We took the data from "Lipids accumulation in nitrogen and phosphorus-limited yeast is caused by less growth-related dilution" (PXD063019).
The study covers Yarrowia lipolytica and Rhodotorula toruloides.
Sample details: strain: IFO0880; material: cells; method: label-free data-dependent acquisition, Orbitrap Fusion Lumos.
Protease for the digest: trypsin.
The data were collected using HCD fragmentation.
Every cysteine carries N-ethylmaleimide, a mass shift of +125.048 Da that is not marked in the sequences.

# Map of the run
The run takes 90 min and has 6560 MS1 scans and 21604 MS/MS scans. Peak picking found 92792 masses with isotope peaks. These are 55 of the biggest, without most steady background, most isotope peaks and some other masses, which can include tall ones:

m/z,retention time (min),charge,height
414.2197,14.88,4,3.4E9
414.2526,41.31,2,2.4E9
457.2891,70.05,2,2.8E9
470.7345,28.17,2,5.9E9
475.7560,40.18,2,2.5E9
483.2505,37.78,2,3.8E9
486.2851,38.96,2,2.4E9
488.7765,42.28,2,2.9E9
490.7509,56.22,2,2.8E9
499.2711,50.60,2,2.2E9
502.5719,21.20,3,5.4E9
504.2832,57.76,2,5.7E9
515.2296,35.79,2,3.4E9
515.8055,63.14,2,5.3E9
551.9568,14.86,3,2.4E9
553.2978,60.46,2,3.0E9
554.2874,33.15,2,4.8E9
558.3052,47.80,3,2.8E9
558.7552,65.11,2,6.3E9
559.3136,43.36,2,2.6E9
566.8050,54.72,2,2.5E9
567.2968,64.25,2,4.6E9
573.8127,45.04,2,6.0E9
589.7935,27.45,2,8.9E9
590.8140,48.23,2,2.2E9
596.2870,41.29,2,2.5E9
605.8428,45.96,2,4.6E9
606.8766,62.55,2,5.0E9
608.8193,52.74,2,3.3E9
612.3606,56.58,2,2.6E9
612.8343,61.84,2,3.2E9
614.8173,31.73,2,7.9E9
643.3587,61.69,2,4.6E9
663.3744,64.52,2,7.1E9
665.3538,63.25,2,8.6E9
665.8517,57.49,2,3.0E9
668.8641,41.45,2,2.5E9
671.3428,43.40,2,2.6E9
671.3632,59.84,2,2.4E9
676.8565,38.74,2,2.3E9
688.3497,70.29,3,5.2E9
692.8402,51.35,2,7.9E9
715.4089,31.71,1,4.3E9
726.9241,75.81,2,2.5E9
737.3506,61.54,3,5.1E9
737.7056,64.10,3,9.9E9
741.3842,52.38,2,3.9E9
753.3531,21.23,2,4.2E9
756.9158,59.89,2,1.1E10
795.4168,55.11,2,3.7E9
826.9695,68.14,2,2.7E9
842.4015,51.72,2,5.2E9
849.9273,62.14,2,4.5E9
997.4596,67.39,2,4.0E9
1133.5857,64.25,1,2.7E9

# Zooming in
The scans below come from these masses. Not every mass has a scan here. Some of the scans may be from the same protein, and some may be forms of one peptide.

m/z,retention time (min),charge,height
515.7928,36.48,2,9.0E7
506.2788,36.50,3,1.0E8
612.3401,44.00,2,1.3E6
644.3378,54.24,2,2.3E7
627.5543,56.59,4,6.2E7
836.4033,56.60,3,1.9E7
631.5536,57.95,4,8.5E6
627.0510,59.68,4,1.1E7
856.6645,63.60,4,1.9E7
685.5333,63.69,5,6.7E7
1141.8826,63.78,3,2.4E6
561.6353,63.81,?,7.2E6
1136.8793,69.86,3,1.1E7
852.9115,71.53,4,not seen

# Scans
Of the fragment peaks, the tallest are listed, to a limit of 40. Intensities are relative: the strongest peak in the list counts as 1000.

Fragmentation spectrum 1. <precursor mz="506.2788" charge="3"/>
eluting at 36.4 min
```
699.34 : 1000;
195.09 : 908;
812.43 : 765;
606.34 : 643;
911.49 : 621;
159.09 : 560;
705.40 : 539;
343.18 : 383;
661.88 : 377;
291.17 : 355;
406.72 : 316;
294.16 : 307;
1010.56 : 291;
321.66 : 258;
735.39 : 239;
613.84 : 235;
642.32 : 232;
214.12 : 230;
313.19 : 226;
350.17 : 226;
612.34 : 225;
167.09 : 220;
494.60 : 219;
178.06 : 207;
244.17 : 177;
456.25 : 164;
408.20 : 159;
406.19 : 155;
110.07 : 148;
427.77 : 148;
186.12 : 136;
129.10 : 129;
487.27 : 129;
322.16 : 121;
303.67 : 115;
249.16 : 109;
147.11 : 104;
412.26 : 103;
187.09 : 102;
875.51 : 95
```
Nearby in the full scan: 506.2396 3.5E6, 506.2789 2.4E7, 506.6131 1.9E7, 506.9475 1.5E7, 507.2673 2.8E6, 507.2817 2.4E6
Candidate: GHVNVVVIGHVDSGK
Certainty: 99%
From: Elongation factor 1-alpha (AAT19DRAFT_12693, A0A2T0AH02)
Annotated peaks: 110.07 [imm. H] | 129.10 [y1-H2O] | 147.11 [y1] | 167.09 [a2] | 186.12 [y2-H2O] | 195.09 [b2] | 214.12 [int VN] | 291.17 [y3] | 294.16 [b3] | 303.67 [b6++] | 313.19 [int VNV] | 321.66 [y6++] | 350.17 [y7++] | 406.19 [y4] | 406.72 [y8++] | 408.20 [b4] | 412.26 [int VNVV] | 456.25 [y9++] | 487.27 [y14+++] | 606.34 [b6] | 612.34 [y12++] | 613.84 [b12++] | 642.32 [y6] | 661.88 [y13++] | 699.34 [y7] | 705.40 [b7] | 812.43 [y8] | 875.51 [b9] | 911.49 [y9] | 1010.56 [y10]

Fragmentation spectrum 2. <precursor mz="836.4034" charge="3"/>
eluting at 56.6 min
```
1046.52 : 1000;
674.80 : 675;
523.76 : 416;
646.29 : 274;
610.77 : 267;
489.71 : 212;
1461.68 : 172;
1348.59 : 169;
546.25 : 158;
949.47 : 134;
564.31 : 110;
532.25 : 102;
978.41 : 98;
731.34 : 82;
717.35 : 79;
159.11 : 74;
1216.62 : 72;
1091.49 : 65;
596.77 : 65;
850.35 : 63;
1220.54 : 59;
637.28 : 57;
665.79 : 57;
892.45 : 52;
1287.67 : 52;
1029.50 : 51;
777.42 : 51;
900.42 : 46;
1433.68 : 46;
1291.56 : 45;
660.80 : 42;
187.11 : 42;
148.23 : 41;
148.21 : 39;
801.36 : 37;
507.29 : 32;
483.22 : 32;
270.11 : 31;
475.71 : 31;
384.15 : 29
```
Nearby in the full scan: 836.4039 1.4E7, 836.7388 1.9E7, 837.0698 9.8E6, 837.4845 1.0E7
Candidate: SVEMHHEQLEAGLPGDNVGFNVK
Certainty: 99%
From: Elongation factor 1-alpha (AAT19DRAFT_12693, A0A2T0AH02)
Annotated peaks: 159.11 [a2] | 187.11 [b2] | 270.11 [int PGD] | 384.15 [int PGDN] | 483.22 [int PGDNV] | 489.71 [b8++] | 507.29 [y4] | 523.76 [y10++] | 546.25 [b9++] | 564.31 [y5] | 610.77 [b10++] | 637.28 [b11-H2O++] | 646.29 [b11++] | 665.79 [b12-H2O++] | 674.80 [b12++] | 731.34 [b13++] | 777.42 [y7] | 850.35 [b7] | 892.45 [y8] | 949.47 [y9] | 978.41 [b8] | 1029.50 [y10-NH3] | 1046.52 [y10] | 1091.49 [b9] | 1216.62 [y12] | 1220.54 [b10] | 1287.67 [y13] | 1291.56 [b11] | 1348.59 [b12] | 1433.68 [a13] | 1461.68 [b13]

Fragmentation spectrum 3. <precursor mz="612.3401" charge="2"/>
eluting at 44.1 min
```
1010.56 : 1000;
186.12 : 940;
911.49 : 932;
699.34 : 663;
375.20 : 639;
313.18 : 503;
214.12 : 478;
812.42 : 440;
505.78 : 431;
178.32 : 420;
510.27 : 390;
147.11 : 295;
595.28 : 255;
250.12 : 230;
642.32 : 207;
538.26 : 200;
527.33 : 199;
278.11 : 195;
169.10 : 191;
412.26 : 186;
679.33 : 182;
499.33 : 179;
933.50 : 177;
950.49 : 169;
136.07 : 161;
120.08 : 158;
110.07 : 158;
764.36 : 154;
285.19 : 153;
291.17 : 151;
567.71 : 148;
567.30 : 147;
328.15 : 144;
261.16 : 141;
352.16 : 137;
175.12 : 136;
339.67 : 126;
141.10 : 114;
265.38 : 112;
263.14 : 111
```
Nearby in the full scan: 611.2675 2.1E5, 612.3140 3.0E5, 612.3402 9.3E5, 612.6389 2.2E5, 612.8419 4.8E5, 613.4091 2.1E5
Relative to scan 1, the neutral mass is about 293.15 Da lighter. Recurring here: scan 1's y1, y3, y6, y7, y8, y9 and y10. Shifted by that mass: scan 1's b6 to 313.18 (b3 here), b7 to 412.26 (b4 here).
Candidate: NVVVIGHVDSGK
Certainty: 99%
From: Elongation factor 1-alpha (AAT19DRAFT_12693, A0A2T0AH02)
Annotated peaks: 110.07 [imm. H] | 147.11 [y1] | 186.12 [a2] | 214.12 [b2] | 285.19 [a3] | 291.17 [y3] | 313.18 [b3] | 352.16 [int HVD] | 412.26 [b4] | 505.78 [y10++] | 642.32 [y6] | 699.34 [y7] | 812.42 [y8] | 911.49 [y9] | 933.50 [b9] | 1010.56 [y10]

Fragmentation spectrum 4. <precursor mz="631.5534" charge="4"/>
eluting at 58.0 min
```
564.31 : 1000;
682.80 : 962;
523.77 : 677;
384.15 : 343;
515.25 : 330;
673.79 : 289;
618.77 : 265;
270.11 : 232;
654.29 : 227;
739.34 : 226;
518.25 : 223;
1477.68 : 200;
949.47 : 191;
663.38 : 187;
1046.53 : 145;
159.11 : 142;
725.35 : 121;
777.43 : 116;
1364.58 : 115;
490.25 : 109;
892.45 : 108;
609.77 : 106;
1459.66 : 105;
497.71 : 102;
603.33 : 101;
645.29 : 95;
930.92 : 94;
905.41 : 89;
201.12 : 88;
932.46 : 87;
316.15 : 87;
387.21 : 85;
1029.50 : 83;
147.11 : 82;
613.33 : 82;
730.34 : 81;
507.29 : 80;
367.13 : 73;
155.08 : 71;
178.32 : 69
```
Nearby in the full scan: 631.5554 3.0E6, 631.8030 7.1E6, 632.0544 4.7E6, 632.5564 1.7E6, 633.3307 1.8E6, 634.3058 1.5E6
Compared with scan 2, this peptide measures about 16.00 Da heavier. The peaks in common include scan 2's y4, y5, y7, y8, y9, y10 and y10++. Shifted by that mass, divided by the ion's charge: that scan's b8++ to 497.71, b10++ to 618.77, b11++ to 654.29, b12 to 1364.58, b12++ to 682.80.
Candidate: SVEM(ox)HHEQLEAGLPGDNVGFNVK
Certainty: 99%
From: Elongation factor 1-alpha (AAT19DRAFT_12693, A0A2T0AH02)
Annotated peaks: 147.11 [y1] | 155.08 [int PG] | 159.11 [a2] | 270.11 [int PGD] | 316.15 [b3] | 384.15 [int PGDN] | 497.71 [b8++] | 507.29 [y4] | 515.25 [y10-NH3++] | 523.77 [y10++] | 564.31 [y5] | 609.77 [b10-H2O++] | 618.77 [b10++] | 645.29 [b11-H2O++] | 654.29 [b11++] | 663.38 [y6] | 673.79 [b12-H2O++] | 682.80 [b12++] | 730.34 [b13-H2O++] | 739.34 [b13++] | 777.43 [y7] | 892.45 [y8] | 930.92 [b17++] | 932.46 [y9-NH3] | 949.47 [y9] | 1029.50 [y10-NH3] | 1046.53 [y10] | 1364.58 [b12] | 1459.66 [b13-H2O] | 1477.68 [b13]

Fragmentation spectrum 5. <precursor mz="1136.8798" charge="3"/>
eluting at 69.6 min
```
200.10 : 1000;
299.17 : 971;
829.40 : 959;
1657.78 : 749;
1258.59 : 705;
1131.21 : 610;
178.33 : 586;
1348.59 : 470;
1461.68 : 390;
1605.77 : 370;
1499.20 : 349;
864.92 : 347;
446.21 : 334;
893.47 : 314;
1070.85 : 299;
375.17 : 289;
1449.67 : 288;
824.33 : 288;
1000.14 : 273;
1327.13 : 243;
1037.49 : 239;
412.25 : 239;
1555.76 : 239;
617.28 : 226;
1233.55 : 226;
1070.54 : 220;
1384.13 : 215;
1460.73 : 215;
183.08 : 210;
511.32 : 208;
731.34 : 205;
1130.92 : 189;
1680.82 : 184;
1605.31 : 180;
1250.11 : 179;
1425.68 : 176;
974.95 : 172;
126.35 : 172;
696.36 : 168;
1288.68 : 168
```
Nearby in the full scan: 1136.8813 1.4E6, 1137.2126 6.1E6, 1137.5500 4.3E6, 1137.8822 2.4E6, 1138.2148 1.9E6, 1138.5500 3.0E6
Candidate: AQVIVMNHPGQIGN(deam)GYAPVLDCHTAHIACK
Certainty: 98%
From: Elongation factor 1-alpha (AAT19DRAFT_12693, A0A2T0AH02)
Annotated peaks: 183.08 [b2-NH3] | 200.10 [b2] | 299.17 [b3] | 375.17 [y2] | 412.25 [b4] | 446.21 [y3] | 511.32 [b5] | 617.28 [y9++] | 696.36 [y5] | 731.34 [y11++] | 829.40 [y13++] | 864.92 [y14++] | 893.47 [b8] | 974.95 [y16++] | 1037.49 [y27+++] | 1131.21 [precursor-NH3+++] | 1233.55 [y9] | 1258.59 [y22++] | 1288.68 [b12] | 1327.13 [y23++] | 1348.59 [y10] | 1384.13 [y24++] | 1425.68 [b26++] | 1449.67 [y25++] | 1460.73 [b14] | 1461.68 [y11] | 1499.20 [y26++] | 1555.76 [y27++] | 1657.78 [y13] | 1680.82 [b16]

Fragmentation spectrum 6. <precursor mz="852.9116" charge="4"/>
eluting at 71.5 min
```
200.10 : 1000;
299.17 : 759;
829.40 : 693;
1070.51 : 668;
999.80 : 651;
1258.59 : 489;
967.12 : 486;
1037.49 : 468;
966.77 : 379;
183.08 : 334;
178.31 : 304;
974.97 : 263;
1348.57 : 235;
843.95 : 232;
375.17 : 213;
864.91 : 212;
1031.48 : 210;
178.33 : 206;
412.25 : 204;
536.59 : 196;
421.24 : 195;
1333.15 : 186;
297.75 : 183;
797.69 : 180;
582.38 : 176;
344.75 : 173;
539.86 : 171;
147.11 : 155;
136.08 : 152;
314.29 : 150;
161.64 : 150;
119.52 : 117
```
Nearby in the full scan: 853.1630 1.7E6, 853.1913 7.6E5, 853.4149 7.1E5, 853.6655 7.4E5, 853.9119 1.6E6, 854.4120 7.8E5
The same neutral mass as scan 5, in a different charge state, but 2 min later. Shared peaks include scan 5's b4, y2, y10, y13++, y14++, y16++, y22++ and y27+++.
Candidate: AQVIVMNHPGQIGN(deam)GYAPVLDCHTAHIACK
Certainty: 80%
Alternative assignments: AQVIVMNHPGQ(deam)IGNGYAPVLDCHTAHIACK [10%]
Too few site-determining ions to place the modification firmly.
From: Elongation factor 1-alpha (AAT19DRAFT_12693, A0A2T0AH02)
Annotated peaks (top candidate): 136.08 [imm. Y] | 147.11 [y1] | 183.08 [b2-NH3] | 200.10 [b2] | 299.17 [b3] | 375.17 [y2] | 412.25 [b4] | 829.40 [y13++] | 864.91 [y14++] | 966.77 [y25+++] | 974.97 [y16++] | 999.80 [y26+++] | 1037.49 [y27+++] | 1070.51 [y28+++] | 1258.59 [y22++] | 1348.57 [y10]

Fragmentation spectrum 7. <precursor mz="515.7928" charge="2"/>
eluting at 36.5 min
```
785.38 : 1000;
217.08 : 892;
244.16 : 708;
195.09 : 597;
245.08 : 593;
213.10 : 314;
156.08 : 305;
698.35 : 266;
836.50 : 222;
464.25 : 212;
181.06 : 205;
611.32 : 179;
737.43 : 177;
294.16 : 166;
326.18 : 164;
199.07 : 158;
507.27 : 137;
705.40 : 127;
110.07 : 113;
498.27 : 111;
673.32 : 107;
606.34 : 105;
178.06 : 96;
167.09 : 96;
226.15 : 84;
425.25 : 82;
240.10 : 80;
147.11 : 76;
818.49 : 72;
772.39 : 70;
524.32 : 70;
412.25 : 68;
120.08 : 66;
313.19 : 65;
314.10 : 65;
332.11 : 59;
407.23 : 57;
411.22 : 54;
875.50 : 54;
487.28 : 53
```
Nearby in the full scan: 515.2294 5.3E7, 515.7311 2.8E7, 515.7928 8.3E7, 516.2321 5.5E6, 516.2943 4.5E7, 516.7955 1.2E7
Against scan 1, the neutral mass is about 486.24 Da lighter. The two peak together, so the shorter may have broken off the longer in the ion source. Shared peaks include scan 1's b2, b3, b6, b7 and b9. Shifted by that mass: scan 1's y6 to 156.08 (y1 here), y7 to 213.10 (y2 here), y8 to 326.18 (y3 here), y9 to 425.25 (y4 here), y10 to 524.32 (y5 here).
Candidate: GHVNVVVIGH
Certainty: 99%
From: Elongation factor 1-alpha (AAT19DRAFT_12693, A0A2T0AH02)
Annotated peaks: 110.07 [imm. H] | 156.08 [y1] | 167.09 [a2] | 195.09 [b2] | 213.10 [y2] | 294.16 [b3] | 313.19 [int VNV] | 326.18 [y3] | 412.25 [int VNVV] | 425.25 [y4] | 487.28 [y9++] | 507.27 [b5] | 524.32 [y5] | 606.34 [b6] | 705.40 [b7] | 737.43 [y7] | 818.49 [b8] | 836.50 [y8] | 875.50 [b9]

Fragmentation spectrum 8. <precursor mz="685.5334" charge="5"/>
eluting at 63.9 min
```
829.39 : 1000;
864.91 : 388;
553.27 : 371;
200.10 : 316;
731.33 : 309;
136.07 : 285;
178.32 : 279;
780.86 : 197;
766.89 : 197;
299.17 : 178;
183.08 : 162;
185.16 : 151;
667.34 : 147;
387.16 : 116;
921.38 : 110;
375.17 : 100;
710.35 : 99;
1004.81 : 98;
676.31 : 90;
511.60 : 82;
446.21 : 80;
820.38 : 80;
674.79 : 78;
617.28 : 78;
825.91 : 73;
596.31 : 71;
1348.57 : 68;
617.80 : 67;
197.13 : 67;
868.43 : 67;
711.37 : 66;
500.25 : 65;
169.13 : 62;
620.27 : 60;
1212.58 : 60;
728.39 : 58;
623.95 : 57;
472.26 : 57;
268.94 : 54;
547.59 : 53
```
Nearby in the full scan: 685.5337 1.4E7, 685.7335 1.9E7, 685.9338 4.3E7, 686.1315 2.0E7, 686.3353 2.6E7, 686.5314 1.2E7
Against scan 5, the neutral mass is about 15.01 Da heavier. The peaks in common include scan 5's b3, y2, y3, y9++, y10, y11++, y13++ and y14++.
Candidate: AQVIVM(ox)NHPGQIGNGYAPVLDCHTAHIACK
Certainty: 90%
From: Elongation factor 1-alpha (AAT19DRAFT_12693, A0A2T0AH02)
Annotated peaks: 136.07 [imm. Y] | 169.13 [int PV-CO] | 183.08 [b2-NH3] | 197.13 [int PV] | 200.10 [b2] | 299.17 [b3] | 375.17 [y2] | 446.21 [y3] | 553.27 [y13+++] | 596.31 [b11++] | 617.28 [y9++] | 674.79 [y10++] | 731.33 [y11++] | 766.89 [b15++] | 780.86 [y12++] | 820.38 [y13-H2O++] | 829.39 [y13++] | 864.91 [y14++] | 868.43 [y7] | 1004.81 [y26+++] | 1348.57 [y10]

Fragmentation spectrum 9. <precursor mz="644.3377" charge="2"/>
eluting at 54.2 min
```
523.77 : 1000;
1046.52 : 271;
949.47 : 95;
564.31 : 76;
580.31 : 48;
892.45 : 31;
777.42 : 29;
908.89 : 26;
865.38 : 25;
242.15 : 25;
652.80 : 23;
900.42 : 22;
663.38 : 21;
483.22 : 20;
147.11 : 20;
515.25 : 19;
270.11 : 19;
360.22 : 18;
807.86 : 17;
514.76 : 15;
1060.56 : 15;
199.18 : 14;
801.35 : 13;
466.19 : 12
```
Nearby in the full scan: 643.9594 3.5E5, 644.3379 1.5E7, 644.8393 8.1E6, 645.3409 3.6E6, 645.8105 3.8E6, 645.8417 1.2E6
Compared with scan 2, the neutral mass is about 1219.53 Da lighter. The peaks in common include that scan's y5, y7, y8, y9, y10 and y10++. Moved by the same mass: that scan's b13 to 242.15 (b3 here).
Candidate: AGLPGDNVGFNVK
Certainty: 99%
From: Elongation factor 1-alpha (AAT19DRAFT_12693, A0A2T0AH02)
Annotated peaks: 147.11 [y1] | 242.15 [b3] | 270.11 [int PGD] | 360.22 [y3] | 483.22 [int PGDNV] | 514.76 [y10-H2O++] | 515.25 [y10-NH3++] | 523.77 [y10++] | 564.31 [y5] | 580.31 [y11++] | 663.38 [y6] | 777.42 [y7] | 892.45 [y8] | 949.47 [y9] | 1046.52 [y10]

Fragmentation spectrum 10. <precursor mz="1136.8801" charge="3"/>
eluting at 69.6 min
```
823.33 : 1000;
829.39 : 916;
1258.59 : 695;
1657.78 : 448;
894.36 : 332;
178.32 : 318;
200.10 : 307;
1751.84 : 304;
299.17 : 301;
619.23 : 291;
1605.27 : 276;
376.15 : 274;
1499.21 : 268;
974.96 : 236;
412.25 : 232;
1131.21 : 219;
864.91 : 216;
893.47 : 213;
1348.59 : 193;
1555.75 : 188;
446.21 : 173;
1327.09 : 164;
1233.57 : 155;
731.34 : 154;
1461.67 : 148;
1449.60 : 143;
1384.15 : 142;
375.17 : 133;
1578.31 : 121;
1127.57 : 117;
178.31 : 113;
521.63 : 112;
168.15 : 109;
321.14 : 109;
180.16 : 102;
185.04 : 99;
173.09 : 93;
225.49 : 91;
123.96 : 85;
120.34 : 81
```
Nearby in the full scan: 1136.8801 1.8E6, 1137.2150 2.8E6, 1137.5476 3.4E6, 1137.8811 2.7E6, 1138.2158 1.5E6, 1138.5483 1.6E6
Same precursor as scan 5 and at about the same time. The peaks in common include scan 5's y13, y13++, y14++, y16++, y22++, y24++, y26++ and y27++.
Candidate: AQVIVMNHPGQIGN(deam)GYAPVLDCHTAHIACK
Certainty: 85%
From: Elongation factor 1-alpha (AAT19DRAFT_12693, A0A2T0AH02)
Annotated peaks: 173.09 [int TA] | 200.10 [b2] | 299.17 [b3] | 375.17 [y2] | 412.25 [b4] | 446.21 [y3] | 731.34 [y11++] | 829.39 [y13++] | 864.91 [y14++] | 893.47 [b8] | 974.96 [y16++] | 1131.21 [precursor-NH3+++] | 1233.57 [y9] | 1258.59 [y22++] | 1327.09 [y23++] | 1348.59 [y10] | 1384.15 [y24++] | 1461.67 [y11] | 1499.21 [y26++] | 1555.75 [y27++] | 1605.27 [y28++] | 1657.78 [y13] | 1751.84 [b17]

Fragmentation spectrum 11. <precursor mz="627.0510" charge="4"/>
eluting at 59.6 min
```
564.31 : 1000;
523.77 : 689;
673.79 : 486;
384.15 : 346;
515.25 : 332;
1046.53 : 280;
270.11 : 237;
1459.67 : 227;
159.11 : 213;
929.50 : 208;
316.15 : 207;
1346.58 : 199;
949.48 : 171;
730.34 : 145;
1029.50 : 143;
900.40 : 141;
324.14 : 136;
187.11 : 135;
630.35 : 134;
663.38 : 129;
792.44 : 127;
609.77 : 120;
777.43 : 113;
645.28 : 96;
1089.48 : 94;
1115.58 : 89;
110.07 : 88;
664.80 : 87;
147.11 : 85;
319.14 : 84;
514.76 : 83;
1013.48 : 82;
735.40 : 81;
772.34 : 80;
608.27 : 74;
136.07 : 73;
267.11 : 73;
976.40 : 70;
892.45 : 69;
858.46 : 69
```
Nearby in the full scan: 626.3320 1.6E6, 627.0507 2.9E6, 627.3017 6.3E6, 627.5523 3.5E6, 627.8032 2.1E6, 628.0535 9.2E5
Compared with scan 4, this peptide measures about 18.01 Da lighter. Recurring here: scan 4's y1, y5, y6, y7, y8, y9, y10 and y10++. Moved by the same mass, divided by the ion's charge: that scan's b10++ to 609.77, b11++ to 645.28, b12 to 1346.58, b12++ to 673.79, b13 to 1459.67.
Candidate: SVEM(ox)HHE(-h2o)QLEAGLPGDNVGFNVK
Certainty: 55%
Alternative assignments: SVE(-h2o)M(ox)HHEQLEAGLPGDNVGFNVK [15%]
Too few site-determining ions to place the modification firmly.
From: Elongation factor 1-alpha (AAT19DRAFT_12693, A0A2T0AH02), if the peptide is right
Annotated peaks (top candidate): 110.07 [imm. H] | 147.11 [y1] | 159.11 [a2] | 187.11 [b2] | 270.11 [int PGD] | 316.15 [b3] | 319.14 [int GFN] | 384.15 [int PGDN] | 514.76 [y10-H2O++] | 515.25 [y10-NH3++] | 523.77 [y10++] | 564.31 [y5] | 609.77 [b10++] | 645.28 [b11++] | 663.38 [y6] | 673.79 [b12++] | 730.34 [b13++] | 777.43 [y7] | 892.45 [y8] | 949.48 [y9] | 976.40 [b8] | 1029.50 [y10-NH3] | 1046.53 [y10] | 1089.48 [b9] | 1346.58 [b12] | 1459.67 [b13]

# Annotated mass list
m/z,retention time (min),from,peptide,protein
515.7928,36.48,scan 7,GHVNVVVIGH,Elongation factor 1-alpha (A0A2T0AH02)
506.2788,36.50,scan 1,GHVNVVVIGHVDSGK,Elongation factor 1-alpha (A0A2T0AH02)
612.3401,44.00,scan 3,NVVVIGHVDSGK,Elongation factor 1-alpha (A0A2T0AH02)
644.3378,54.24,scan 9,AGLPGDNVGFNVK,Elongation factor 1-alpha (A0A2T0AH02)
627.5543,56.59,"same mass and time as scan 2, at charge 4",SVEMHHEQLEAGLPGDNVGFNVK,Elongation factor 1-alpha (A0A2T0AH02)
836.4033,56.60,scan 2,SVEMHHEQLEAGLPGDNVGFNVK,Elongation factor 1-alpha (A0A2T0AH02)
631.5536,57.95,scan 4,SVEM(ox)HHEQLEAGLPGDNVGFNVK,Elongation factor 1-alpha (A0A2T0AH02)
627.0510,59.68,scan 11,SVEM(ox)HHE(-h2o)QLEAGLPGDNVGFNVK (uncertain),"Elongation factor 1-alpha (A0A2T0AH02), if the peptide is right"
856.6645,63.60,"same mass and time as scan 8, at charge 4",AQVIVM(ox)NHPGQIGNGYAPVLDCHTAHIACK,Elongation factor 1-alpha (A0A2T0AH02)
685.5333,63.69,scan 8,AQVIVM(ox)NHPGQIGNGYAPVLDCHTAHIACK,Elongation factor 1-alpha (A0A2T0AH02)
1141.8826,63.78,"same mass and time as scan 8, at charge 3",AQVIVM(ox)NHPGQIGNGYAPVLDCHTAHIACK,Elongation factor 1-alpha (A0A2T0AH02)
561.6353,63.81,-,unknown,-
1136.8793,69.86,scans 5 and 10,AQVIVMNHPGQIGN(deam)GYAPVLDCHTAHIACK,Elongation factor 1-alpha (A0A2T0AH02)
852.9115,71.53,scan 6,AQVIVMNHPGQIGN(deam)GYAPVLDCHTAHIACK (site uncertain),Elongation factor 1-alpha (A0A2T0AH02)

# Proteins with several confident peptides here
- Scans 1, 2, 3, 4, 5, 6, 7, 8, 9 and 10: 6 peptides of Elongation factor 1-alpha (AAT19DRAFT_12693, A0A2T0AH02). These scans cover residues 6-20, 289-311 and 340-369 of its 461 residues. Scan 11 may belong here too.